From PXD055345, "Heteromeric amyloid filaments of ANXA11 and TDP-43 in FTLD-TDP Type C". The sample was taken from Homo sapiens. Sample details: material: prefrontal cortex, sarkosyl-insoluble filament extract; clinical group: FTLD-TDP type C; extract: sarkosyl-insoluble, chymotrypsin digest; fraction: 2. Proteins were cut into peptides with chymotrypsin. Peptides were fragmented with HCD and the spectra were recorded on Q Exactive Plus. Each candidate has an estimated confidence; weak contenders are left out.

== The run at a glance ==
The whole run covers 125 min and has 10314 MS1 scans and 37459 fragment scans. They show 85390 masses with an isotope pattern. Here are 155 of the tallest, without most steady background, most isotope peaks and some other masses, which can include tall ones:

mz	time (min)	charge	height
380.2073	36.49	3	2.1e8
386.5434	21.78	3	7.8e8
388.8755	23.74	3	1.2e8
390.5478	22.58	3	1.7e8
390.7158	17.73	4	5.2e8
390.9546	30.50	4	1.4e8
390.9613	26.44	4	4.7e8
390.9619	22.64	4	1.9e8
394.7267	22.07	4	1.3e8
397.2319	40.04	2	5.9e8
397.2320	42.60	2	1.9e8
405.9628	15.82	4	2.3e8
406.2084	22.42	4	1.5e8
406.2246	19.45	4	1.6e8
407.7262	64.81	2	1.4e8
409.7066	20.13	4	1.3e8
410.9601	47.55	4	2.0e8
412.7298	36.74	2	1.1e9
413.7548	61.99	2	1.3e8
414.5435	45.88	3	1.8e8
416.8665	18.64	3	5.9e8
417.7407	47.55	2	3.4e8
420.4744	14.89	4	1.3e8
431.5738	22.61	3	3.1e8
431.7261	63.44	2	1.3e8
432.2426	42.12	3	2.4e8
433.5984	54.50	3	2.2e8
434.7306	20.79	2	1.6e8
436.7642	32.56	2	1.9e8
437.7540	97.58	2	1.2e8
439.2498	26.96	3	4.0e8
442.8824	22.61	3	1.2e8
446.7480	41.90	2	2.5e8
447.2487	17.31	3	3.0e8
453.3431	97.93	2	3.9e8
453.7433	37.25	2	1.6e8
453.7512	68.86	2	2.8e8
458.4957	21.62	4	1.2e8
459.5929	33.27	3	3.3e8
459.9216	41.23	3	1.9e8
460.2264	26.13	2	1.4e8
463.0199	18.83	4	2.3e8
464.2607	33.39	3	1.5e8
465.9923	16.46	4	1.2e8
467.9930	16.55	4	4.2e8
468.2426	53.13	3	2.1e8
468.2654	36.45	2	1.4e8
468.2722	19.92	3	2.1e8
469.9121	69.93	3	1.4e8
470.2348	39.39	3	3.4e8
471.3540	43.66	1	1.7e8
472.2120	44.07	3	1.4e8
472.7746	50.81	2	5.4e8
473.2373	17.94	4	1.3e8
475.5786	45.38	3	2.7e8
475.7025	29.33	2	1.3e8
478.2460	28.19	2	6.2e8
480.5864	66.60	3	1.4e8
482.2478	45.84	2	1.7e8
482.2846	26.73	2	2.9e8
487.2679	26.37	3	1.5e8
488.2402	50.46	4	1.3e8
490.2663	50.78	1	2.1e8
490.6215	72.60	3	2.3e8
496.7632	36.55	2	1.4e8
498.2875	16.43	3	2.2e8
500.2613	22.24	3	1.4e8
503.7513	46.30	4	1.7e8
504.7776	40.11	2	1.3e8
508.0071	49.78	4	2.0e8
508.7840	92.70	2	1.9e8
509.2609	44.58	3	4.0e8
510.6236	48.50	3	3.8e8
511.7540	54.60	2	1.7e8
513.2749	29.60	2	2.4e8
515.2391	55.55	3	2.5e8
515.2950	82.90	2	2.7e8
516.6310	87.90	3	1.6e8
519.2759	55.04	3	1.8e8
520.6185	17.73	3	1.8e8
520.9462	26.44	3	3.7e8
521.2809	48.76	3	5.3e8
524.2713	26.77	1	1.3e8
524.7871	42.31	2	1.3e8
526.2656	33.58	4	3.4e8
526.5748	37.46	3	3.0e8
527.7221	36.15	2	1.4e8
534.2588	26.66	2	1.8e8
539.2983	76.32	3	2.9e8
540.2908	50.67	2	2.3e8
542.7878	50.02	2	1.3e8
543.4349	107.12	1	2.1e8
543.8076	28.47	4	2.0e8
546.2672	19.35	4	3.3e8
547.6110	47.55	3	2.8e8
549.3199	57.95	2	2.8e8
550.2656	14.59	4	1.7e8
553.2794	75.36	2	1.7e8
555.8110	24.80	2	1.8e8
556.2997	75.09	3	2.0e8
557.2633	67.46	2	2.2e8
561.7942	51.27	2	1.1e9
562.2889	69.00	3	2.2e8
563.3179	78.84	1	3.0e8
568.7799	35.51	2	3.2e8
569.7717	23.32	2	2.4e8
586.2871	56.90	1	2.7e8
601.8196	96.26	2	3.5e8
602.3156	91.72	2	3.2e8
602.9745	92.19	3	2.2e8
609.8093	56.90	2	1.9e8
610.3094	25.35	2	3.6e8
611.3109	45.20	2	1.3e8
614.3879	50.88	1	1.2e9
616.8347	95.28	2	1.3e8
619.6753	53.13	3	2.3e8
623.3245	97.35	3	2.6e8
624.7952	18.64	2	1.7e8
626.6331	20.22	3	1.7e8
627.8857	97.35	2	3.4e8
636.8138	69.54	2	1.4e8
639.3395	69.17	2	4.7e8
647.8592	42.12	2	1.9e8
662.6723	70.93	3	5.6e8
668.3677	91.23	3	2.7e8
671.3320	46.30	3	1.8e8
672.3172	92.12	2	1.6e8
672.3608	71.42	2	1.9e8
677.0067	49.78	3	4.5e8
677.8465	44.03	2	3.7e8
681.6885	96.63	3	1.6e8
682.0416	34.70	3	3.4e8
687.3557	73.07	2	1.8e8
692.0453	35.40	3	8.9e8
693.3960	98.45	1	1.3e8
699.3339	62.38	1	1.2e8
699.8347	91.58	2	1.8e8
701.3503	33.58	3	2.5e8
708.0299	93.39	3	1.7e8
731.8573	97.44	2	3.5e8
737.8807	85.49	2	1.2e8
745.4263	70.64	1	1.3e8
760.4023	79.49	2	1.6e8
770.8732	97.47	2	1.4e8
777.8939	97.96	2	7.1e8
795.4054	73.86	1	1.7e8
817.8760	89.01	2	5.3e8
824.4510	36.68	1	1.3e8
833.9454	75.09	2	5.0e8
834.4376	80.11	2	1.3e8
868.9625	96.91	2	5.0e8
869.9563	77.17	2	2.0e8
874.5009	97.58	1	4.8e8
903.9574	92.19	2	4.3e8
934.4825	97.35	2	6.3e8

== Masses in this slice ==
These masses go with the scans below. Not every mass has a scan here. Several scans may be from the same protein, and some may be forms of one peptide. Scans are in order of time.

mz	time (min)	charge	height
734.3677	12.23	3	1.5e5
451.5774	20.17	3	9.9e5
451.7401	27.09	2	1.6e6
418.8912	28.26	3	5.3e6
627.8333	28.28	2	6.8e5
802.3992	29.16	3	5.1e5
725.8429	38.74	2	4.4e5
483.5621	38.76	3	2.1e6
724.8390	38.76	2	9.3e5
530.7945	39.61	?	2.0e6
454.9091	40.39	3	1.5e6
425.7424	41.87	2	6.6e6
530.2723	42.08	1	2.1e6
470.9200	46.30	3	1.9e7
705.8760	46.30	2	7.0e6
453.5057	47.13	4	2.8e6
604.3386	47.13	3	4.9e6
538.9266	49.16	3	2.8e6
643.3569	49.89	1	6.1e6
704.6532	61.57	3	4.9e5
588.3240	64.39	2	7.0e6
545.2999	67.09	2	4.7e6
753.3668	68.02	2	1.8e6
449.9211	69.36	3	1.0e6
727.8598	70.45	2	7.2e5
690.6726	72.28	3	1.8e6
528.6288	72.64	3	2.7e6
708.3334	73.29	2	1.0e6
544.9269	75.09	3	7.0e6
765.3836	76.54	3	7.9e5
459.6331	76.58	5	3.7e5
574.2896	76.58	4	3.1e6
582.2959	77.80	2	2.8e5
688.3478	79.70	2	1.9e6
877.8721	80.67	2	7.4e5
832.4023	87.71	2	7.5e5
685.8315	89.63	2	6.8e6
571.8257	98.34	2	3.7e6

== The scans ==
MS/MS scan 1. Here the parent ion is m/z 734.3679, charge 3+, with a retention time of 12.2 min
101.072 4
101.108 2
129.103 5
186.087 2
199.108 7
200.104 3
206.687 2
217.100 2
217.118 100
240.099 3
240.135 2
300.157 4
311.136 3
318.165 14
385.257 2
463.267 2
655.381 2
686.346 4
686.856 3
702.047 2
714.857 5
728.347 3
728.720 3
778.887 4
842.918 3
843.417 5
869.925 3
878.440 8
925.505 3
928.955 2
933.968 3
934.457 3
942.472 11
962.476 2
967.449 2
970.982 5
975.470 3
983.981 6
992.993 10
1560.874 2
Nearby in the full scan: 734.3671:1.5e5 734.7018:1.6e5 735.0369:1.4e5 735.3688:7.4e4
What each peak is: y2+ +PT = 217.118; y3+ +T = 318.165; b3+ +KQK = 385.257; b6+ +AAQ = 655.381; b9+ +QAA = 925.505; b9++ = 463.267; b14++ = 686.346; b15++ +G = 714.857; b16++ +Q = 778.887; b17++ +Q = 842.918; b18++ +A = 878.440; b19++ +Q = 942.472; b20++ +T = 992.993; y2-H2O+ = 199.108; y3-H2O+ = 300.157; b2-NH3+ = 240.135; b18-NH3++ = 869.925; b19-NH3++ = 933.968; b20-H2O++ = 983.981; a1+ = 101.108; GQ internal = 186.087; AQ internal = 200.104; Imm-Q = 101.072; b17++ 13C = 843.417
Suggested sequence: KQKAAQQAASSSGQGQQAQTPT
Posterior probability: 90%
Competing matches: n/a
From: Casein kinase I isoform alpha (CSNK1A1, P48729)

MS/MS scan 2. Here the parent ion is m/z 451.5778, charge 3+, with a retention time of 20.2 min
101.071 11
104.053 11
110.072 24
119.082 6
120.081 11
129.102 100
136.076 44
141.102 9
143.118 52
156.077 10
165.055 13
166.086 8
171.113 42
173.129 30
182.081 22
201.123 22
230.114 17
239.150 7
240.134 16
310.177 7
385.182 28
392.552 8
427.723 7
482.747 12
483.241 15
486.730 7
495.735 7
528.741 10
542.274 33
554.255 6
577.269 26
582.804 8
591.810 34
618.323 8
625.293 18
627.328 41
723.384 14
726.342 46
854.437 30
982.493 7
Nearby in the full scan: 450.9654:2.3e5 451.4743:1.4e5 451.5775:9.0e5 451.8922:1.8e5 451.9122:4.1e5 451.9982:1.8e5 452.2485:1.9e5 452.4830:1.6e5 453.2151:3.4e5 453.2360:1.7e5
What each peak is: y1+ +Y = 182.081; y4+ +ERS = 554.255; y5+ +A = 625.293; y6+ +T = 726.342; y7+ +K = 854.437; y7++ = 427.723; y8+ +Q = 982.493; y9++ +T = 542.274; y10++ +V = 591.810; y11++ +A = 627.328; b2+ +VA = 171.113; y8-H2O++ = 482.747; y8-NH3++ = 483.241; y10-H2O++ = 582.804; y11-H2O++ = 618.323; a2+ = 143.118; VT-CO internal = 173.129; VT internal = 201.123; TQ internal = 230.114; Imm-Q = 101.071; Imm-Y = 136.076
Suggested sequence: VAVTQKTAERSY
Posterior probability: 99%
Competing matches: n/a
From: Exocyst complex component 7 (EXOC7, Q9UPT5)

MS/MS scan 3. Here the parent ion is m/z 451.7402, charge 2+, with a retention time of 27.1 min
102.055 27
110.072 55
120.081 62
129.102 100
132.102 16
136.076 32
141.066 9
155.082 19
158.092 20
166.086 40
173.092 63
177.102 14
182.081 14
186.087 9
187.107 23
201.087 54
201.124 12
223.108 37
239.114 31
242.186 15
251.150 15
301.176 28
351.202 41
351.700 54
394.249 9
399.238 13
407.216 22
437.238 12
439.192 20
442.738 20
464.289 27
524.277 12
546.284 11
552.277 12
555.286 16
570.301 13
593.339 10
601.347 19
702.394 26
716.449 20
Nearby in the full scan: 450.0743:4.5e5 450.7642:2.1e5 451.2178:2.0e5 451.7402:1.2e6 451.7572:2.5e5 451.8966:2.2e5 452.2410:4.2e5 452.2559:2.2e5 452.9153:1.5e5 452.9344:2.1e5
What each peak is: y1+ +F = 166.086; y2+ +G = 223.108; y3+ +K = 351.202; y4+ +I = 464.289; y5+ +H = 601.347; y5++ = 301.176; y6+ +T = 702.394; y6++ = 351.700; b2+ +AE = 201.087; b4+ +TH = 439.192; b5+ +I = 552.277; y7-H2O++ = 407.216; a2+ = 173.092; prec-H2O++ = 442.738; TH internal = 239.114; IK internal = 242.186; HI internal = 251.150; Imm-E = 102.055; Imm-H = 110.072; Imm-F = 120.081
Suggested sequence: AETHIKGF
Posterior probability: 99%
Competing matches: n/a
From: Leucine-rich PPR motif-containing protein, mitochondrial (LRPPRC, P42704)

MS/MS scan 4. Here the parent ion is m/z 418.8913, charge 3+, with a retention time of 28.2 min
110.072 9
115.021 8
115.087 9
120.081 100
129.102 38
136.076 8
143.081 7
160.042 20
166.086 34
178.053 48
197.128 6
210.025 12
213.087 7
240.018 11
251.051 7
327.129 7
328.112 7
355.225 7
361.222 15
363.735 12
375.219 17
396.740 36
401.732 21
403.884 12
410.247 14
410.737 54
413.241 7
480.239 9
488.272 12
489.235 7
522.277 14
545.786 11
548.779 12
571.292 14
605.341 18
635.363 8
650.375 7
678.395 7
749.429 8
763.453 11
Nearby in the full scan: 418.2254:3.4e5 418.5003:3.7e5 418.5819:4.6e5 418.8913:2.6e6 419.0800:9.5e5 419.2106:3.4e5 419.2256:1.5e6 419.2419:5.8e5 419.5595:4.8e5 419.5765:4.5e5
What each peak is: y1+ +F = 166.086; y9++ = 571.292; b4+ = 522.277; b5+ +I = 635.363; b6+ +K = 763.453; b8++ +PD = 488.272; PDN internal = 327.129; Imm-H = 110.072; Imm-F = 120.081
Suggested sequence: IHRDIKPDNF
Posterior probability: 70%
Competing matches: LHRDIKPDNF [25%]
From: Casein kinase I isoform alpha (CSNK1A1, P48729) (or a close relative)

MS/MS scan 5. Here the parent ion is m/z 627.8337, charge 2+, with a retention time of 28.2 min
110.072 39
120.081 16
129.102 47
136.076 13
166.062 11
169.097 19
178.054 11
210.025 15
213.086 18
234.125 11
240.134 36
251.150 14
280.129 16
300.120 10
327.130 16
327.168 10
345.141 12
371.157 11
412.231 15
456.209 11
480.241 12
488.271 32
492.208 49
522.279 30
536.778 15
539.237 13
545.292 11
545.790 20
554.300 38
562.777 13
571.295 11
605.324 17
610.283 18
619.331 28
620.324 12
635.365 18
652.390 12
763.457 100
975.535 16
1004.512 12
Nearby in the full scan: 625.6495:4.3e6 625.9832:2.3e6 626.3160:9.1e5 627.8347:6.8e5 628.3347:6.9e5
What each peak is: y2+ +NF = 280.129; y4+ +PD = 492.208; y8+ = 1004.512; y9++ +H = 571.295; b2+ +IH = 251.150; b4+ +RD = 522.279; b5+ +I = 635.365; b6+ +K = 763.457; b8+ +PD = 975.535; b8++ = 488.271; b9++ +N = 545.292; y9-NH3++ = 562.777; b9-NH3++ = 536.778; PD internal = 213.086; PDN internal = 327.130; Imm-H = 110.072; Imm-F = 120.081
Suggested sequence: IHRDIKPDNF
Posterior probability: 70%
Competing matches: LHRDIKPDNF [25%]
From: Casein kinase I isoform alpha (CSNK1A1, P48729) (or a close relative)

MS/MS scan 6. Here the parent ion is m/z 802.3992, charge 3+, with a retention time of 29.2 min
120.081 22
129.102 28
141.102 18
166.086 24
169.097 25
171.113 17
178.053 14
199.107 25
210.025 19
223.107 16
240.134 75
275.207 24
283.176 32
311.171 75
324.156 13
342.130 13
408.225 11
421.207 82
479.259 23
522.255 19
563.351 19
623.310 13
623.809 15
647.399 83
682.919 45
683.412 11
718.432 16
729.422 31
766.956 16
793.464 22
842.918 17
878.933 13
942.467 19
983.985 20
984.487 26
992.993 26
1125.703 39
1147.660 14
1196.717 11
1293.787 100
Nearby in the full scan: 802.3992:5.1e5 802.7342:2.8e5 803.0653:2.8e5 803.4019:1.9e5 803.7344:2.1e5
Relative to scan 1, the neutral mass is about 204.09 Da heavier. Shared peaks include scan 1's b17++, b19++ and b20++. Moved by the same mass: that scan's y2+ to 421.207 (y4+ here), y3+ to 522.255 (y5+ here).
What each peak is: y1+ +F = 166.086; y2+ +G = 223.107; y3+ +T = 324.156; y4+ +P = 421.207; y5+ +T = 522.255; b17++ = 842.918; b19++ +AQ = 942.467; b20++ +T = 992.993; b2-NH3+ = 240.134; b2-H2O++ = 120.081; b20-H2O++ = 983.985; b20-NH3++ = 984.487
Suggested sequence: KQKAAQQAASSSGQGQQAQTPTGF
Posterior probability: 90%
Competing matches: n/a
From: a variant or close relative of Casein kinase I isoform alpha (CSNK1A1, P48729)

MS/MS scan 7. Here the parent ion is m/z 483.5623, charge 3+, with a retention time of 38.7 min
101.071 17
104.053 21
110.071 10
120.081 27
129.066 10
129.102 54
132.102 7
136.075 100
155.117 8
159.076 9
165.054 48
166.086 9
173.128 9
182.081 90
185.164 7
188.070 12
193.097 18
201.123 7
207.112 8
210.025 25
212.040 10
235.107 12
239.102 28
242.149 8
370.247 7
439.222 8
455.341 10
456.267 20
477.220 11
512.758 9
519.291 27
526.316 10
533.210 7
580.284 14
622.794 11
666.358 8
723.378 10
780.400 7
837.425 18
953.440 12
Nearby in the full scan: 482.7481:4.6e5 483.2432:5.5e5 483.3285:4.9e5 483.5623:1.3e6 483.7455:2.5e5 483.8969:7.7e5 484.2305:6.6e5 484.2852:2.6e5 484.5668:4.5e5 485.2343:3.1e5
What each peak is: y1+ +Y = 182.081; y2+ +G = 239.102; b8+ = 953.440; b8++ = 477.220; Imm-M = 104.053; Imm-Y = 136.075
Suggested sequence: KAKYESDMVTGGY
Posterior probability: 90%
Competing matches: n/a
From: Leucine-rich PPR motif-containing protein, mitochondrial (LRPPRC, P42704)

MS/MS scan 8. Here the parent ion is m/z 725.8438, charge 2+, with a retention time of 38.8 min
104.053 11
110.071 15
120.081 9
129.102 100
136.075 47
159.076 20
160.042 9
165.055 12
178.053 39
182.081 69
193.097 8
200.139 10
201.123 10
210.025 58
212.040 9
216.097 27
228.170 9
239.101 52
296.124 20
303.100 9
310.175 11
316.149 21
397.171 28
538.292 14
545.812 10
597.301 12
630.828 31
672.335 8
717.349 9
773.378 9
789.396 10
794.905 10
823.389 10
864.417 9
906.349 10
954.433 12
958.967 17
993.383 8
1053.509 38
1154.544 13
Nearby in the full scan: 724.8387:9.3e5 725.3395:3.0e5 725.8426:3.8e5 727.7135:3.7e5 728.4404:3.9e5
What each peak is: y1+ +Y = 182.081; y2+ +G = 239.101; y3+ +G = 296.124; y4+ +T = 397.171; b2+ +KA = 200.139; TGG internal = 216.097; Imm-M = 104.053; Imm-Y = 136.075
Suggested sequence: KAKYESDMVTGGY with an M+2 precursor
Posterior probability: 90%
Competing matches: n/a
From: Leucine-rich PPR motif-containing protein, mitochondrial (LRPPRC, P42704)

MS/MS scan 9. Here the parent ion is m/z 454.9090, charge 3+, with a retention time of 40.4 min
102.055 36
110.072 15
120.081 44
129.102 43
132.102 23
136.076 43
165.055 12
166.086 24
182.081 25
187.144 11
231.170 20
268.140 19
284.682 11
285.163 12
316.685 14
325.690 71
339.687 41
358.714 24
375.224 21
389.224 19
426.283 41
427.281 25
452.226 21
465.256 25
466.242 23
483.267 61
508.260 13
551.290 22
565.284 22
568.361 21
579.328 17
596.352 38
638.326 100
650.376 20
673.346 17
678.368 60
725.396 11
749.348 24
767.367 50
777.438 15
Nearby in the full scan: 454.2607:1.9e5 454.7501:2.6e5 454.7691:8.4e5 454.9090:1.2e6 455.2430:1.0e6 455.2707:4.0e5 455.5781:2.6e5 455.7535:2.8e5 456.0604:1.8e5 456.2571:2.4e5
What each peak is: y1+ +Y = 182.081; y3+ +RN = 452.226; y4+ +V = 551.290; y5+ +S = 638.326; y6+ +E = 767.367; b2+ +QR = 285.163; b4+ +PT = 483.267; b5+ +L = 596.352; b6+ +E = 725.396; b2-NH3+ = 268.140; b4-H2O+ = 465.256; b4-NH3+ = 466.242; b5-NH3+ = 579.328; Imm-E = 102.055; Imm-Y = 136.076
Suggested sequence: QRPTLESVRNY
Posterior probability: 99%
Competing matches: n/a
From: E3 ubiquitin-protein ligase Itchy homolog (ITCH, Q96J02)

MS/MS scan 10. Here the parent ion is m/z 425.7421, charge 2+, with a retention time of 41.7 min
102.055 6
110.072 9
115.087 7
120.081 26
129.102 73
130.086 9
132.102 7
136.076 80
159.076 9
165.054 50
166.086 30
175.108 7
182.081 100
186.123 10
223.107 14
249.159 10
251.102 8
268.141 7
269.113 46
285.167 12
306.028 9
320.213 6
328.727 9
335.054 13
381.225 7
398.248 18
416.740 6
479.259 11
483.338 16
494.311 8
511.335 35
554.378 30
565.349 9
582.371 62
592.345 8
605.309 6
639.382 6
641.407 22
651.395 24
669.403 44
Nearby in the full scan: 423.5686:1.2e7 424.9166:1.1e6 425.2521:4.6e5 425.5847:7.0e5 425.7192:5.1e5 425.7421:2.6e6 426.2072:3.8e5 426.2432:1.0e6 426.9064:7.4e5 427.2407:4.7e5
What each peak is: y1+ +Y = 182.081; y2+ +S = 269.113; b2+ +QR = 285.167; b3+ +L = 398.248; b4+ +I = 511.335; b5+ +A = 582.371; b6+ +S = 669.403; y2-H2O+ = 251.102; b2-NH3+ = 268.141; b3-NH3+ = 381.225; b4-NH3+ = 494.311; b5-NH3+ = 565.349; b6-H2O+ = 651.395; a4+ = 483.338; a5+ = 554.378; a6+ = 641.407; prec-H2O++ = 416.740; AS internal = 159.076; Imm-Y = 136.076
Suggested sequence: QRLIASY
Posterior probability: 99%
Competing matches: n/a
From: Leucine-rich PPR motif-containing protein, mitochondrial (LRPPRC, P42704)

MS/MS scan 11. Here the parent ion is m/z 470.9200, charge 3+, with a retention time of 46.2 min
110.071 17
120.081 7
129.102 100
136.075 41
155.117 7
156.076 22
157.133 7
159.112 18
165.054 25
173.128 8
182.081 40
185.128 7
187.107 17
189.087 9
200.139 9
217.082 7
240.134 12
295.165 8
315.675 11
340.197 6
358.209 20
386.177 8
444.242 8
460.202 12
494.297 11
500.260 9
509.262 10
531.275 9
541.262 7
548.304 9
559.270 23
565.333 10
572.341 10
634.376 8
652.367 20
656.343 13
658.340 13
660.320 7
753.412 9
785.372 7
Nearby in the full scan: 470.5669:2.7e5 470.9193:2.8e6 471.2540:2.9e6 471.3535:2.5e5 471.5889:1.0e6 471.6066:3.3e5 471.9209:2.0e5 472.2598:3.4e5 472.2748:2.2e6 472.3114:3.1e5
What each peak is: y1+ +Y = 182.081; y2+ +L = 295.165; y4+ +KA = 494.297; y5+ +A = 565.333; y6+ +S = 652.367; y7+ +T = 753.412; y10++ +KDV = 548.304; y12++ +SE = 656.343; b2+ +VS = 187.107; b4+ +EK = 444.242; b5+ +D = 559.270; b6+ +V = 658.340; b5-H2O+ = 541.262; a2+ = 159.112; a5+ = 531.275; AL-CO internal = 157.133; AL internal = 185.128; TS internal = 189.087; AK internal = 200.139; SE internal = 217.082; SAKA internal = 358.209; SEKD internal = 460.202; Imm-Y = 136.075
Suggested sequence: VSEKDVTSAKALY
Posterior probability: 99%
Competing matches: n/a
From: Leucine-rich PPR motif-containing protein, mitochondrial (LRPPRC, P42704)

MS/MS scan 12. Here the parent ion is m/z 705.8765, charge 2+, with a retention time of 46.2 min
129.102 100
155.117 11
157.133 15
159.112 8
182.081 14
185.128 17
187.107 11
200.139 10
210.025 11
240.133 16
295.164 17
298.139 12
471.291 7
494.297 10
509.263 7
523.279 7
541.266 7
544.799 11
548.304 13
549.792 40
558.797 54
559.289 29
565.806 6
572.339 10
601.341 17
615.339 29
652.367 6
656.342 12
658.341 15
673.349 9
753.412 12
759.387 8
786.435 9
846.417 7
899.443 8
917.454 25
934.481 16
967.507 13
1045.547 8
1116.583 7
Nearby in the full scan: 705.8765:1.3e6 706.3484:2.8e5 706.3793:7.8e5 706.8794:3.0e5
The same neutral mass as scan 11, at another charge and at about the same time. The peaks in common include that scan's b6+, y1+, y2+, y4+, y6+, y7+, y10++ and y12++.
What each peak is: y1+ +Y = 182.081; y2+ +L = 295.164; y4+ +KA = 494.297; y6+ +SA = 652.367; y7+ +T = 753.412; y9+ +DV = 967.507; y10++ +K = 548.304; y12++ +SE = 656.342; b2+ +VS = 187.107; b6+ = 658.341; b7+ +T = 759.387; b8+ +S = 846.417; b9+ +A = 917.454; b10+ +K = 1045.547; b10++ = 523.279; b11+ +A = 1116.583; b11++ = 558.797; b12++ +L = 615.339; b3-H2O+ = 298.139; b5-H2O+ = 541.266; b9-H2O+ = 899.443; b11-H2O++ = 549.792; a2+ = 159.112; AL-CO internal = 157.133; AL internal = 185.128; AK internal = 200.139
Suggested sequence: VSEKDVTSAKALY
Posterior probability: 99%
Competing matches: n/a
From: Leucine-rich PPR motif-containing protein, mitochondrial (LRPPRC, P42704)

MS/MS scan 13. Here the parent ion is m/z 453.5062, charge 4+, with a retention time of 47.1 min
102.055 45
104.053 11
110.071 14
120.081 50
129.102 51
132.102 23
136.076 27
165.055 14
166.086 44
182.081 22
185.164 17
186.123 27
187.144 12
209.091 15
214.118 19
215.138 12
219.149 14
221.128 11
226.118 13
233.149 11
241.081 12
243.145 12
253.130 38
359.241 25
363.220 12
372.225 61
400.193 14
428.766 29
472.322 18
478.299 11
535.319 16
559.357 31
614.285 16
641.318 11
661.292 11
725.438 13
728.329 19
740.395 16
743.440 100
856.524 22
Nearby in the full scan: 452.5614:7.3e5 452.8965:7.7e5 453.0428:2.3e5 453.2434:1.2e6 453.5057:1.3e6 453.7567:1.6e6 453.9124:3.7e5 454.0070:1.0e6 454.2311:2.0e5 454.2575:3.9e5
What each peak is: y1+ +L = 132.102; y2+ +T = 233.149; y6+ = 743.440; y6++ = 372.225; y7+ +I = 856.524; y7++ = 428.766; y8++ +V = 478.299; y9++ +N = 535.319; b2+ +NK = 243.145; y2-H2O+ = 215.138; y6-H2O++ = 363.220; b2-NH3+ = 226.118; Imm-E = 102.055
Suggested sequence: NKIQEENVIPREKTL
Posterior probability: 99%
Competing matches: n/a
From: Leucine-rich PPR motif-containing protein, mitochondrial (LRPPRC, P42704)

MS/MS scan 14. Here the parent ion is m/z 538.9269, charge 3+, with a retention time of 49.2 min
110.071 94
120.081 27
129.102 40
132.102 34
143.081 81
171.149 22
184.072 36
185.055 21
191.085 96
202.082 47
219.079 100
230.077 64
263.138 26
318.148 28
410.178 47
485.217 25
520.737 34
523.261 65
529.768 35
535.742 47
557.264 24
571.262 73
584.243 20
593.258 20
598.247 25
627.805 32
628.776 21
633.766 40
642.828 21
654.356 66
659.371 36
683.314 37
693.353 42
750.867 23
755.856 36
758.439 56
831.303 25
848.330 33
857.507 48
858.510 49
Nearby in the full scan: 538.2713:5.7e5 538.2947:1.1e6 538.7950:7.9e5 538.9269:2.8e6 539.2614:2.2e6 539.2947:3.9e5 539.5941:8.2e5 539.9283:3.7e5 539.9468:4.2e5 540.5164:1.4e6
What each peak is: y1+ +L = 132.102; y7+ = 654.356; y13++ = 642.828; y14++ +T = 693.353; y15++ +D = 750.867; b2+ +ND = 230.077; b8+ = 848.330; b8-NH3+ = 831.303; a2+ = 202.082; Imm-H = 110.071
Suggested sequence: NDTC[Carbamidomethyl]RSGGLGGSHALL
Posterior probability: 90%
Competing matches: n/a
From: Leucine-rich PPR motif-containing protein, mitochondrial (LRPPRC, P42704)

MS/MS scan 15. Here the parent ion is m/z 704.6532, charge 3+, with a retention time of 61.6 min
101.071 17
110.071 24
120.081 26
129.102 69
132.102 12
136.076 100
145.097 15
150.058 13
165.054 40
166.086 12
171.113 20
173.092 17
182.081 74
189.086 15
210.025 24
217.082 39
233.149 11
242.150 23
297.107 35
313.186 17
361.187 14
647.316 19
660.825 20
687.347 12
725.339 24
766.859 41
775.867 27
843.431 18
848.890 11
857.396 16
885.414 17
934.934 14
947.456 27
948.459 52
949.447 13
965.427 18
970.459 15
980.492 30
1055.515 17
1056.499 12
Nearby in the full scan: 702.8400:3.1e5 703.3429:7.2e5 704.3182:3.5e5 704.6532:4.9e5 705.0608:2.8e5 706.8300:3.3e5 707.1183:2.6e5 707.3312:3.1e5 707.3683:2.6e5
What each peak is: y1+ +Y = 182.081; y2+ +D = 297.107; b6+ = 687.347; b8+ +GV = 843.431; b9+ +H = 980.492; b12++ +PDQ = 660.825; b13++ +E = 725.339; b14++ +T = 775.867; b15++ +Y = 857.396; b17++ +TD = 965.427; b14-H2O++ = 766.859; b15-NH3++ = 848.890; LG internal = 171.113; TD-CO internal = 189.086; TD internal = 217.082; Imm-Q = 101.071; Imm-H = 110.071; Imm-Y = 136.076
Suggested sequence: KGMQELGVHPDQETYTDY with an M+1 precursor
Posterior probability: 99%
Competing matches: n/a
From: Leucine-rich PPR motif-containing protein, mitochondrial (LRPPRC, P42704)

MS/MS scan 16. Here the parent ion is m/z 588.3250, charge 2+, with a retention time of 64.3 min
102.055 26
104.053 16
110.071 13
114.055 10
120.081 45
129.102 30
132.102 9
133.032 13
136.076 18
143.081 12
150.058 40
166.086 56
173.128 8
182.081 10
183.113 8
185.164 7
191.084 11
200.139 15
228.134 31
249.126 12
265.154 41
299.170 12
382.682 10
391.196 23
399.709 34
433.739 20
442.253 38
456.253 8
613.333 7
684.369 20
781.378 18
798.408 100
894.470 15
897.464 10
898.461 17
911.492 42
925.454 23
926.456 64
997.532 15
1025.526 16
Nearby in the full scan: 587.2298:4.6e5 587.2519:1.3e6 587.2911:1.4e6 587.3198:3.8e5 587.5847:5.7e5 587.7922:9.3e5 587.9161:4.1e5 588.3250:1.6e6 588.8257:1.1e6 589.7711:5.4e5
What each peak is: y1+ +F = 166.086; y2+ +V = 265.154; b2+ +LN = 228.134; b3+ +A = 299.170; b6+ +KEQ = 684.369; b7+ +N = 798.408; b7++ = 399.709; b8+ +I = 911.492; b8++ = 456.253; b7-NH3+ = 781.378; b7-NH3++ = 391.196; b8-NH3+ = 894.470; a2+ = 200.139; Imm-E = 102.055; Imm-F = 120.081
Suggested sequence: LNAKEQNIVF
Posterior probability: 99%
Competing matches: n/a
From: Leucine-rich PPR motif-containing protein, mitochondrial (LRPPRC, P42704)

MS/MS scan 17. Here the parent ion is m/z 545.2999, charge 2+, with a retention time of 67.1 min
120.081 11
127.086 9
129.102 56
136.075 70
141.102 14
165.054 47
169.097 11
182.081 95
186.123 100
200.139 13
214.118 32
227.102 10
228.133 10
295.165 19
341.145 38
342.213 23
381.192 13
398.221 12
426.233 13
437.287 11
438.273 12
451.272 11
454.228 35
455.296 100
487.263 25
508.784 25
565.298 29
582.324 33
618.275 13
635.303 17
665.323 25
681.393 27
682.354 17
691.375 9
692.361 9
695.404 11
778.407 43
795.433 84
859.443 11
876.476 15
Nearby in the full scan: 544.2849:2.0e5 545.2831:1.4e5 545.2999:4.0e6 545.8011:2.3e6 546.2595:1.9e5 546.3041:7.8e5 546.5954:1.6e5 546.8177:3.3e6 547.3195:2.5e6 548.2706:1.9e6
What each peak is: y1+ +Y = 182.081; y2+ +I = 295.165; y5+ +PEN = 635.303; y7+ +KI = 876.476; b2+ +NV = 214.118; b3+ +K = 342.213; b4+ +I = 455.296; b6+ +PE = 681.393; b7+ +N = 795.433; b7++ = 398.221; y5-NH3+ = 618.275; b4-H2O+ = 437.287; b4-NH3+ = 438.273; b7-NH3+ = 778.407; a2+ = 186.123; NI-CO internal = 200.139; PE internal = 227.102; NI internal = 228.133; PEN internal = 341.145; IPEN internal = 454.228; Imm-Y = 136.075
Suggested sequence: NVKIPENIY
Posterior probability: 99%
Competing matches: n/a
From: Leucine-rich PPR motif-containing protein, mitochondrial (LRPPRC, P42704)

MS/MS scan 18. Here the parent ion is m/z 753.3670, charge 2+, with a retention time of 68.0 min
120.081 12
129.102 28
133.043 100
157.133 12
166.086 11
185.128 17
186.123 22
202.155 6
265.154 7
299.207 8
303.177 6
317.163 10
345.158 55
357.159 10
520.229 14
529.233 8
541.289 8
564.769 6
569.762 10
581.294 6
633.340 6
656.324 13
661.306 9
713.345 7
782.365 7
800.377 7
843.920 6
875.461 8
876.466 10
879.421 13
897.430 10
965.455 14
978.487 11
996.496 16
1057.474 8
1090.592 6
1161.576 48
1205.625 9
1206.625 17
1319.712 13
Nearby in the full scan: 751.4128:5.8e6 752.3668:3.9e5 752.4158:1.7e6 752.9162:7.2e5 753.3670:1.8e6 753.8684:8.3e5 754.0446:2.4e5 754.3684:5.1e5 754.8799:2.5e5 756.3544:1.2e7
What each peak is: y1+ +F = 166.086; y2+ +V = 265.154; y9+ = 965.455; y11+ +PV = 1161.576; y11++ = 581.294; y12++ +C[Carbamidomethyl] = 661.306; b2+ +LA = 185.128; b3+ +C[Carbamidomethyl] = 345.158; a2+ = 157.133; a3+ = 317.163; C[Carbamidomethyl]PV internal = 357.159; PVSKED internal = 656.324; Imm-F = 120.081; Imm-C(cam) = 133.043
Suggested sequence: LAC[Carbamidomethyl]PVSKEDGPSVF
Posterior probability: 90%
Competing matches: n/a
From: Leucine-rich PPR motif-containing protein, mitochondrial (LRPPRC, P42704)

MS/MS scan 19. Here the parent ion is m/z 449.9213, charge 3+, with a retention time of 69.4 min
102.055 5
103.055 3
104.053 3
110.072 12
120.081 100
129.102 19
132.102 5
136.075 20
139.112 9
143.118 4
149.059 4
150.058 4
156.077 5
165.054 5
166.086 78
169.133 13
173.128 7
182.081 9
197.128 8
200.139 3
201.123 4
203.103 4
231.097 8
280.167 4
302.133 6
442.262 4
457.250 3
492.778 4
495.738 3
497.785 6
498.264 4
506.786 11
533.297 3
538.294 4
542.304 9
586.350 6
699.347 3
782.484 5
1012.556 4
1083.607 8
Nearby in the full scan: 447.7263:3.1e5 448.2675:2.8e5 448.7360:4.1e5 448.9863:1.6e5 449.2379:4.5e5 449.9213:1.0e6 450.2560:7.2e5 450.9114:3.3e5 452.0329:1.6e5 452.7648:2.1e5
What each peak is: y1+ +F = 166.086; b5+ = 586.350; b7+ +PV = 782.484; b8++ +T = 442.262; b9+ +E = 1012.556; b9++ = 506.786; b10+ +A = 1083.607; b10++ = 542.304; b9-H2O++ = 497.785; b9-NH3++ = 498.264; b10-H2O++ = 533.297; PV-CO internal = 169.133; VT-CO internal = 173.128; PV internal = 197.128; VT internal = 201.123; TE-CO internal = 203.103; TE internal = 231.097; TEA internal = 302.133; Imm-E = 102.055; Imm-F = 120.081
Suggested sequence: KTKDLPVTEAVF
Posterior probability: 99%
Competing matches: n/a
From: Leucine-rich PPR motif-containing protein, mitochondrial (LRPPRC, P42704)

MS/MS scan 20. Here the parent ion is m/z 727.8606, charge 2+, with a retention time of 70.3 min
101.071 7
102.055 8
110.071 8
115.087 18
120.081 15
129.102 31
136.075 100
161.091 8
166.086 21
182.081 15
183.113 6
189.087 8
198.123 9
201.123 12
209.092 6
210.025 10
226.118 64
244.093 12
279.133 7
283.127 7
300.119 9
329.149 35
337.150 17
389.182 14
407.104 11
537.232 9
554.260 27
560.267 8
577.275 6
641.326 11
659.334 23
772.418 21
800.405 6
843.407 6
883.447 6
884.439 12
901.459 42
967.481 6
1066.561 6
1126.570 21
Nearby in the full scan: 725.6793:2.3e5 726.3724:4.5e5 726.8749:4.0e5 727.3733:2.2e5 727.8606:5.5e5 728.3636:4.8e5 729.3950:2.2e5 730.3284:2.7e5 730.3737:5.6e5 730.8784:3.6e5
What each peak is: y1+ +F = 166.086; y2+ +Y = 329.149; y4+ +PQ = 554.260; b2+ +TS = 189.087; b5+ +ENK = 560.267; b6+ +V = 659.334; b7+ +I = 772.418; b8+ +E = 901.459; b10+ +PQ = 1126.570; y4-NH3+ = 537.232; b3-H2O+ = 300.119; b6-H2O+ = 641.326; b8-H2O+ = 883.447; b8-NH3+ = 884.439; a2+ = 161.091; PQ-CO internal = 198.123; PQ internal = 226.118; EN internal = 244.093; PQY internal = 389.182; Imm-Q = 101.071; Imm-E = 102.055; Imm-F = 120.081; Imm-Y = 136.075
Suggested sequence: TSENKVIEPQYF
Posterior probability: 99%
Competing matches: n/a
From: Leucine-rich PPR motif-containing protein, mitochondrial (LRPPRC, P42704)

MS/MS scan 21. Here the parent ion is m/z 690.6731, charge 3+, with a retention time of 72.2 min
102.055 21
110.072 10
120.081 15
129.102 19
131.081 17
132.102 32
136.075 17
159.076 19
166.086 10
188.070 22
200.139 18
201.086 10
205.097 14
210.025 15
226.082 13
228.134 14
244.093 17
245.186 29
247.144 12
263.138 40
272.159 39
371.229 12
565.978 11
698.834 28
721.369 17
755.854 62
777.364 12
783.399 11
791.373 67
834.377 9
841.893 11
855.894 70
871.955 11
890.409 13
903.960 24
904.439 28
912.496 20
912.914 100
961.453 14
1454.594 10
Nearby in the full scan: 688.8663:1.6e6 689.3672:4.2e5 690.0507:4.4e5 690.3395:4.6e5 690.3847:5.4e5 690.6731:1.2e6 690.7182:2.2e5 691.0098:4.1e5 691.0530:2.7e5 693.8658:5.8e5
What each peak is: y1+ +L = 132.102; y2+ +I = 245.186; b2+ +SA = 159.076; b3+ +L = 272.159; b4+ +V = 371.229; b14++ = 698.834; b15++ +N = 755.854; b16++ +A = 791.373; b17++ +E = 855.894; b18++ +N = 912.914; a2+ = 131.081; NI-CO internal = 200.139; AE internal = 201.086; EN-H2O internal = 226.082; NI internal = 228.134; EN internal = 244.093; Imm-E = 102.055; Imm-H = 110.072
Suggested sequence: SALVTGHARAGDMENAENIL with an M+1 precursor
Posterior probability: 90%
Competing matches: n/a
From: Leucine-rich PPR motif-containing protein, mitochondrial (LRPPRC, P42704)

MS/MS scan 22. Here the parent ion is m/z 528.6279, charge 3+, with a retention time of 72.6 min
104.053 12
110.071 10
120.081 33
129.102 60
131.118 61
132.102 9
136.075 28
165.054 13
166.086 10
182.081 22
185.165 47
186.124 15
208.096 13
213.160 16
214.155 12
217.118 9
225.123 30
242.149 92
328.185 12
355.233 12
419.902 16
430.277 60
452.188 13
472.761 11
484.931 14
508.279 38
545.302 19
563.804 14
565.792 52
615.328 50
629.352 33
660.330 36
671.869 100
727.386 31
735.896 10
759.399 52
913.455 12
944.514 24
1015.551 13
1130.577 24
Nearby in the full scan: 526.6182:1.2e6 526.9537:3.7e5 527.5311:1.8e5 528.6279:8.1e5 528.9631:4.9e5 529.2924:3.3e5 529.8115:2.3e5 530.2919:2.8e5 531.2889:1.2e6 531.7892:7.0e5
What each peak is: y1+ +L = 132.102; y4+ +ARA = 430.277; y5+ +D = 545.302; y6+ +D = 660.330; y7+ +V = 759.399; y9+ +GK = 944.514; y9++ = 472.761; y10+ +A = 1015.551; y10++ = 508.279; y11+ +D = 1130.577; y11++ = 565.792; y12++ +V = 615.328; y13++ +L = 671.869; y14++ +Q = 735.896; b2+ +LQ = 242.149; b3+ +L = 355.233; y14-NH3++ = 727.386; b2-NH3+ = 225.123; a2+ = 214.155; LV-CO internal = 185.165; GK internal = 186.124; LV internal = 213.160; LVD internal = 328.185
Suggested sequence: LQLVDAGKVDDARAL
Posterior probability: 99%
Competing matches: n/a
From: Leucine-rich PPR motif-containing protein, mitochondrial (LRPPRC, P42704)

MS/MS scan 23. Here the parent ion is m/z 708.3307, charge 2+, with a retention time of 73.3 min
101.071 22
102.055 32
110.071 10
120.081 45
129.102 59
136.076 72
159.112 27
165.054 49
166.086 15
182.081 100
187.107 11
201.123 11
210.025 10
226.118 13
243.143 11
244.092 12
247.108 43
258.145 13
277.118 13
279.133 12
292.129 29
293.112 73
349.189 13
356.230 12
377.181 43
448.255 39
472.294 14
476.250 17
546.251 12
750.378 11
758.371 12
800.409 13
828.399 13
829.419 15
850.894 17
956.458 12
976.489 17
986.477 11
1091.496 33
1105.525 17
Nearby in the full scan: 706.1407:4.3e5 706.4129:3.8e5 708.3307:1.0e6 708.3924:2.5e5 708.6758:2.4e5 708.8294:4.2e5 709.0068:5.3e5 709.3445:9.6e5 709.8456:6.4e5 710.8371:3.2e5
What each peak is: y1+ +Y = 182.081; b4+ = 472.294; b7+ +NEN = 829.419; b8+ +F = 976.489; b9+ +E = 1105.525; y2-H2O+ = 293.112; b6-H2O++ = 349.189; Imm-E = 102.055; Imm-F = 120.081; Imm-Y = 136.076
Suggested sequence: KMLVNENFEEY
Posterior probability: 99%
Competing matches: n/a
From: Retinol-binding protein 1 (RBP1, P09455)

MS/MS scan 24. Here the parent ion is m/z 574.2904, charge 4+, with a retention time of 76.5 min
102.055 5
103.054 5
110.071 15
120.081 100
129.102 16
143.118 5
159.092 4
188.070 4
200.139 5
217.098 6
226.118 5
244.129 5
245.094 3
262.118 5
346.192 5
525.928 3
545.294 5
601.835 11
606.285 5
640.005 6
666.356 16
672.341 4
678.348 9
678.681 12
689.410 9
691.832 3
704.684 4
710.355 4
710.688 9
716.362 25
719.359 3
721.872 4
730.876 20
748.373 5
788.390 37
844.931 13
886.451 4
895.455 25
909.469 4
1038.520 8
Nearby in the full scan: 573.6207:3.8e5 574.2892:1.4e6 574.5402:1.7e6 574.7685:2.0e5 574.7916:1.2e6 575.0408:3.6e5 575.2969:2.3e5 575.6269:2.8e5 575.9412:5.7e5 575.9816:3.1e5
What each peak is: y5+ = 689.410; y8++ +ERD = 545.294; y9++ +L = 601.835; y10++ +E = 666.356; y11++ +E = 730.876; y12++ +D = 788.390; y12+++ = 525.928; y13++ +I = 844.931; y14++ +T = 895.455; y15+++ +K = 640.005; y16+++ +D = 678.348; y17+++ +N = 716.362; b2+ +FN = 262.118; b5+ +DKT = 606.285; y11-H2O++ = 721.872; y14-H2O++ = 886.451; b2-NH3+ = 245.094; DK internal = 244.129; Imm-E = 102.055; Imm-F = 120.081; Imm-W = 159.092; y16+++ 13C = 678.681
Suggested sequence: FNDKTIDEELERDKRVTW
Posterior probability: 99%
Competing matches: n/a
From: Thioredoxin-related transmembrane protein 2 (TMX2, Q9Y320)

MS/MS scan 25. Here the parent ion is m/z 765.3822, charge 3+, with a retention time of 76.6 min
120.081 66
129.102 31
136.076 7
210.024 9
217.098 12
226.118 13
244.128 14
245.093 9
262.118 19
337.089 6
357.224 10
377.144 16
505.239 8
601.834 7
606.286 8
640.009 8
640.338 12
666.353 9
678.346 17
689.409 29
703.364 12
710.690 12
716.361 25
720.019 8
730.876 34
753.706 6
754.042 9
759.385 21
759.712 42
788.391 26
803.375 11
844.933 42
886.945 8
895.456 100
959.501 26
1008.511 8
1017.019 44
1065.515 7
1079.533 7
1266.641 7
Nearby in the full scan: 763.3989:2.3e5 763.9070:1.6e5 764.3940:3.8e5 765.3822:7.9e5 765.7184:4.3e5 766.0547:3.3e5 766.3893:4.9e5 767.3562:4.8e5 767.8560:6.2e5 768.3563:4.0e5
Same neutral mass as scan 24, in a different charge state and at about the same time. Recurring here: that scan's y10++, y11++, y12++, y13++, y14++, y15+++, y16+++ and y17+++.
What each peak is: y5+ = 689.409; y9++ = 601.834; y10++ +E = 666.353; y11++ +E = 730.876; y12++ +D = 788.391; y13++ +I = 844.933; y14++ +T = 895.456; y15++ +K = 959.501; y15+++ = 640.009; y16++ +D = 1017.019; y16+++ = 678.346; y17+++ +N = 716.361; b2+ +FN = 262.118; b3+ +D = 377.144; b4+ +K = 505.239; b5+ +T = 606.286; b13++ = 803.375; y14-NH3++ = 886.945; y16-NH3++ = 1008.511; y17-NH3++ = 1065.515; b2-NH3+ = 245.093; prec-H2O+++ = 759.385; prec-NH3+++ = 759.712; DK internal = 244.128; RVT internal = 357.224; Imm-F = 120.081; y15+++ 13C = 640.338
Suggested sequence: FNDKTIDEELERDKRVTW
Posterior probability: 99%
Competing matches: n/a
From: Thioredoxin-related transmembrane protein 2 (TMX2, Q9Y320)

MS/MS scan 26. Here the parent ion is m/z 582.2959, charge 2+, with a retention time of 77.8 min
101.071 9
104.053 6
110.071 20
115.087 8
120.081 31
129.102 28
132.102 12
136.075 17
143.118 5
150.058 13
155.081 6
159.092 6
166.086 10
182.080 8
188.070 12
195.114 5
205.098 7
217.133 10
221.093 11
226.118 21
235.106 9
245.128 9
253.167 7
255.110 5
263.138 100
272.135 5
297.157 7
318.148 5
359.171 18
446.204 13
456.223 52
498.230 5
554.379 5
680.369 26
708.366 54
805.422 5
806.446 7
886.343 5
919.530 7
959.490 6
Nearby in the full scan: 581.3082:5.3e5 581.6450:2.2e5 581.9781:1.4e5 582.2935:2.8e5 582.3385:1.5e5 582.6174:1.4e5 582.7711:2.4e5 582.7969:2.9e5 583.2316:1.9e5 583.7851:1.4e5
What each peak is: y1+ +W = 205.098; y3+ +PG = 359.171; y4+ +P = 456.223; b2+ +DR = 272.135; b4+ +PE = 498.230; b6+ +PL = 708.366; b7+ +P = 805.422; b9+ +PG = 959.490; b2-NH3+ = 255.110; a6+ = 680.369; Imm-W = 159.092
Suggested sequence: DRPEPLPPGW
Posterior probability: 99%
Competing matches: n/a
From: E3 ubiquitin-protein ligase Itchy homolog (ITCH, Q96J02)

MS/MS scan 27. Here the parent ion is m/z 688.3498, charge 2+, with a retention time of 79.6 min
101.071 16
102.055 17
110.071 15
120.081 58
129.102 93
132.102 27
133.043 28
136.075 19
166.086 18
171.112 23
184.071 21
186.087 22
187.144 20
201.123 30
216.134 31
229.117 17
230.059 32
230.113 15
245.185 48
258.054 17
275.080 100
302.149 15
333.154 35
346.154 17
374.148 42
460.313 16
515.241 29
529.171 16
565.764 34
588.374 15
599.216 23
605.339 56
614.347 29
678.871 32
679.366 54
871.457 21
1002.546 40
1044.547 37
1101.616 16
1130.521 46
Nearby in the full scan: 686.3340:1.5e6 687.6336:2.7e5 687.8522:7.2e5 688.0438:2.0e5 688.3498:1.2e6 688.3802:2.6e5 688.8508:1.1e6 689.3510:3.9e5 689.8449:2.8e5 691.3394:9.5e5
What each peak is: y1+ +L = 132.102; y2+ +I = 245.185; y4+ +SK = 460.313; y6+ +GA = 588.374; y10+ = 1002.546; y11+ +V = 1101.616; b2+ +C[Carbamidomethyl]N = 275.080; b3+ +V = 374.148; b2-NH3+ = 258.054; b5-NH3+ = 529.171; a1+ = 133.043; a3+ = 346.154; Imm-E = 102.055
Suggested sequence: C[Carbamidomethyl]NVGDIEGASKIL
Posterior probability: 98%
Competing matches: n/a
From: Leucine-rich PPR motif-containing protein, mitochondrial (LRPPRC, P42704)

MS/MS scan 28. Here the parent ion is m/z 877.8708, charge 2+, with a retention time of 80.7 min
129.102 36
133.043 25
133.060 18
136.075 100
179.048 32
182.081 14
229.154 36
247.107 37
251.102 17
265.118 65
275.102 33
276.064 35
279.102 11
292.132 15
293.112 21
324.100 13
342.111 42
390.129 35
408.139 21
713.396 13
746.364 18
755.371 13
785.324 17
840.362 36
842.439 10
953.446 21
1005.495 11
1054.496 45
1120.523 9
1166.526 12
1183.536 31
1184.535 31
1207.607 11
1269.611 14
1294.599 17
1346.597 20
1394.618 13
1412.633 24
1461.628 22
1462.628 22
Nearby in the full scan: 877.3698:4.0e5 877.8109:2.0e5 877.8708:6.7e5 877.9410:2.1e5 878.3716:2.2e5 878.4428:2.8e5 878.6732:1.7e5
What each peak is: y1+ +Y = 182.081; y2+ +C[Carbamidomethyl] = 342.111; y6+ = 840.362; y7+ +I = 953.446; y8+ +T = 1054.496; y9+ +E = 1183.536; y10+ +Y = 1346.597; y11+ +D = 1461.628; b2+ +EY = 293.112; b3+ +D = 408.139; b11+ = 1412.633; y2-H2O+ = 324.100; b2-H2O+ = 275.102; b3-H2O+ = 390.129; b11-H2O+ = 1394.618; a2+ = 265.118; DC[Carbamidomethyl] internal = 276.064; Imm-C(cam) = 133.043; Imm-Y = 136.075; y9+ 13C = 1184.535; y11+ 13C = 1462.628
Suggested sequence: EYDYETIRNIDC[Carbamidomethyl]Y with an M+1 precursor
Posterior probability: 99%
Competing matches: n/a
From: Membrane-bound acylglycerophosphatidylinositol O-acyltransferase MBOAT7 (MBOAT7, Q96N66)

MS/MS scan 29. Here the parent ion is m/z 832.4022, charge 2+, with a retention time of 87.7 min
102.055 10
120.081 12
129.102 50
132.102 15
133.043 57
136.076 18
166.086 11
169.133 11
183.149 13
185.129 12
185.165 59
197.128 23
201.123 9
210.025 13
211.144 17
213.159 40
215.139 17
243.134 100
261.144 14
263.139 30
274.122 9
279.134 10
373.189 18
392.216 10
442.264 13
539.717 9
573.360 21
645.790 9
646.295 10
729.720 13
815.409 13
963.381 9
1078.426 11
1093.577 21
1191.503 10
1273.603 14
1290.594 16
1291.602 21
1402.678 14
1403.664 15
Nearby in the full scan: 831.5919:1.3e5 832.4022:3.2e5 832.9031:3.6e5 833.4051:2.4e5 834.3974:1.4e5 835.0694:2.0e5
What each peak is: y1+ +L = 132.102; y2+ +E = 261.144; y5+ +KAL = 573.360; b2+ +VL = 213.159; b3+ +C[Carbamidomethyl] = 373.189; b8+ = 963.381; b11++ +QKA = 645.790; b12+ +L = 1403.664; y2-H2O+ = 243.134; y11-H2O+ = 1273.603; a2+ = 185.165; AL internal = 185.129; LC[Carbamidomethyl] internal = 274.122; KALE internal = 442.264; Imm-E = 102.055; Imm-C(cam) = 133.043; b11++ 13C = 646.295
Suggested sequence: VLC[Carbamidomethyl]SEENMQKALEL
Posterior probability: 99%
Competing matches: n/a
From: Leucine-rich PPR motif-containing protein, mitochondrial (LRPPRC, P42704)

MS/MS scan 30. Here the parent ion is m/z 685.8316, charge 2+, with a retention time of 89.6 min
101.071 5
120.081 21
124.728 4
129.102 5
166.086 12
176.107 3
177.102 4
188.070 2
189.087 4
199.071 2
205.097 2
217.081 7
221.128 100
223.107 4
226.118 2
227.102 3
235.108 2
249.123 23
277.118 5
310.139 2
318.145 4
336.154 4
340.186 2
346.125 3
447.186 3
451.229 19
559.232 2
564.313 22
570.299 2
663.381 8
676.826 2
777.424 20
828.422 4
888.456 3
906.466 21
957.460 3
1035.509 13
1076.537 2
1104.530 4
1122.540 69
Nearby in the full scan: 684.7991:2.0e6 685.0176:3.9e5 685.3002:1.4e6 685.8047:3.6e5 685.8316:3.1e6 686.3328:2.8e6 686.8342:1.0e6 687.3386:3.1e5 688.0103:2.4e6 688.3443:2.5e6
What each peak is: y1+ +F = 166.086; y3+ +RE = 451.229; y4+ +I = 564.313; y5+ +V = 663.381; y6+ +N = 777.424; y7+ +E = 906.466; y8+ +E = 1035.509; y9+ +S = 1122.540; b2+ +TF = 249.123; b3+ +S = 336.154; b9+ = 1076.537; y2-H2O+ = 277.118; y7-H2O+ = 888.456; y9-H2O+ = 1104.530; b3-H2O+ = 318.145; b4-H2O+ = 447.186; a2+ = 221.128; prec-H2O++ = 676.826; SE-CO internal = 189.087; SE-H2O internal = 199.071; SE internal = 217.081; FS internal = 235.108; SEE internal = 346.125; Imm-F = 120.081
Suggested sequence: TFSEENVIREF
Posterior probability: 99%
Competing matches: n/a
From: Thioredoxin-related transmembrane protein 2 (TMX2, Q9Y320)

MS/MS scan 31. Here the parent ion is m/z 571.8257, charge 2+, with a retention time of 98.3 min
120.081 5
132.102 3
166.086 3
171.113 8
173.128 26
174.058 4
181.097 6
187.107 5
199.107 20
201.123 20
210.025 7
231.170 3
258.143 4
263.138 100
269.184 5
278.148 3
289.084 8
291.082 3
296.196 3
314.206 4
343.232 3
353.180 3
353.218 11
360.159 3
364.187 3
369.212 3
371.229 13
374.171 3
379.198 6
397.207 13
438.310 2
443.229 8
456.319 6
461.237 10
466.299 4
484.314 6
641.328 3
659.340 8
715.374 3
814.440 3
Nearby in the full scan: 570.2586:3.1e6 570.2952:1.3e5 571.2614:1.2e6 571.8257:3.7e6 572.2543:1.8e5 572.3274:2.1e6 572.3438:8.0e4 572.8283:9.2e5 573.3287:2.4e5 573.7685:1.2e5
What each peak is: y1+ +F = 166.086; y2+ +P = 263.138; y3+ +T = 364.187; y4+ +P = 461.237; y6+ +PT = 659.340; b2+ +SL = 201.123; b3+ +L = 314.206; b4+ +G = 371.229; b5+ +L = 484.314; y4-H2O+ = 443.229; y6-H2O+ = 641.328; b3-H2O+ = 296.196; b4-H2O+ = 353.218; b5-H2O+ = 466.299; a2+ = 173.128; a4+ = 343.232; a5+ = 456.319; LG internal = 171.113; PT-H2O internal = 181.097; PT internal = 199.107; GLPT internal = 369.212; PTPT internal = 397.207; Imm-F = 120.081
Suggested sequence: SLLGLPTPTPF
Posterior probability: 99%
Competing matches: n/a
From: Membrane-bound acylglycerophosphatidylinositol O-acyltransferase MBOAT7 (MBOAT7, Q96N66)

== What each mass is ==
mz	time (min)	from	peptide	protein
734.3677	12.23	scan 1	KQKAAQQAASSSGQGQQAQTPT	CSNK1A1
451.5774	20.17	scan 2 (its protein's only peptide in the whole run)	VAVTQKTAERSY	EXOC7 (rests on one peptide)
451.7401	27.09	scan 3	AETHIKGF	LRPPRC
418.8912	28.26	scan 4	IHRDIKPDNF (I or L uncertain)	CSNK1A1 (or a close relative)
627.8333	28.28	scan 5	IHRDIKPDNF (I or L uncertain)	CSNK1A1 (or a close relative)
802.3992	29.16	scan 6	KQKAAQQAASSSGQGQQAQTPTGF	a variant or close relative of CSNK1A1
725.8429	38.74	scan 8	KAKYESDMVTGGY with an M+2 precursor	LRPPRC
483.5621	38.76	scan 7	KAKYESDMVTGGY	LRPPRC
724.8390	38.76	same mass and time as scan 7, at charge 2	KAKYESDMVTGGY	LRPPRC
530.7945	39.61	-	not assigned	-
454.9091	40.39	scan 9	QRPTLESVRNY	ITCH
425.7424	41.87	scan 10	QRLIASY	LRPPRC
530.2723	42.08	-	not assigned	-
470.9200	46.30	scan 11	VSEKDVTSAKALY	LRPPRC
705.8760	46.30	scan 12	VSEKDVTSAKALY	LRPPRC
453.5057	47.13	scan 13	NKIQEENVIPREKTL	LRPPRC
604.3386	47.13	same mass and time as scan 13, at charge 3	NKIQEENVIPREKTL	LRPPRC
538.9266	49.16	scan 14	NDTC[Carbamidomethyl]RSGGLGGSHALL	LRPPRC
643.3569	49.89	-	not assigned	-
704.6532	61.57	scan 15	KGMQELGVHPDQETYTDY with an M+1 precursor	LRPPRC
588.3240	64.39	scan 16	LNAKEQNIVF	LRPPRC
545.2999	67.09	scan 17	NVKIPENIY	LRPPRC
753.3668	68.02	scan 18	LAC[Carbamidomethyl]PVSKEDGPSVF	LRPPRC
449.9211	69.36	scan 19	KTKDLPVTEAVF	LRPPRC
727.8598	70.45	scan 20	TSENKVIEPQYF	LRPPRC
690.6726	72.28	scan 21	SALVTGHARAGDMENAENIL with an M+1 precursor	LRPPRC
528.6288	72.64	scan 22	LQLVDAGKVDDARAL	LRPPRC
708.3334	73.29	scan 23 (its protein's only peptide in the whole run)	KMLVNENFEEY	RBP1 (rests on one peptide)
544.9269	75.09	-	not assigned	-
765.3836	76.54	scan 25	FNDKTIDEELERDKRVTW	TMX2
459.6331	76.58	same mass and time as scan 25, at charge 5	FNDKTIDEELERDKRVTW	TMX2
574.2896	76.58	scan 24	FNDKTIDEELERDKRVTW	TMX2
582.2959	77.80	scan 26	DRPEPLPPGW	ITCH
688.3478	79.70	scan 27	C[Carbamidomethyl]NVGDIEGASKIL	LRPPRC
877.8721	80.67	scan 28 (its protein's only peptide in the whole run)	EYDYETIRNIDC[Carbamidomethyl]Y with an M+1 precursor	MBOAT7 (rests on one peptide)
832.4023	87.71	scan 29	VLC[Carbamidomethyl]SEENMQKALEL	LRPPRC
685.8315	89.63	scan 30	TFSEENVIREF	TMX2
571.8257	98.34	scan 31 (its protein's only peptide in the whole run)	SLLGLPTPTPF	MBOAT7 (rests on one peptide)

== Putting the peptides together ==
- Scans 1, 4, 5 and 6: 3 peptides of Casein kinase I isoform alpha (CSNK1A1, P48729) or of its close relatives.
- Scans 3, 7, 8, 10, 11, 12, 13, 14, 15, 16, 17, 18, 19, 20, 21, 22, 27 and 29: 16 peptides of Leucine-rich PPR motif-containing protein, mitochondrial (LRPPRC, P42704). These scans cover residues 110-125, 201-220, 224-255, 359-372, 463-480, 615-623, 688-714, 979-993, 1056-1065, 1093-1100, 1205-1216, 1259-1273 and 1329-1341 of its 1394 residues.
- Scans 9 and 26: 2 peptides of E3 ubiquitin-protein ligase Itchy homolog (ITCH, Q96J02). These scans cover residues 355-364 and 387-397 of its 903 residues.
- Scans 24, 25 and 30: 2 peptides of Thioredoxin-related transmembrane protein 2 (TMX2, Q9Y320). These scans cover residues 141-158 and 245-255 of its 296 residues.
- Scans 28 and 31: 2 peptides of Membrane-bound acylglycerophosphatidylinositol O-acyltransferase MBOAT7 (MBOAT7, Q96N66). These scans cover residues 90-100 and 293-305 of its 472 residues.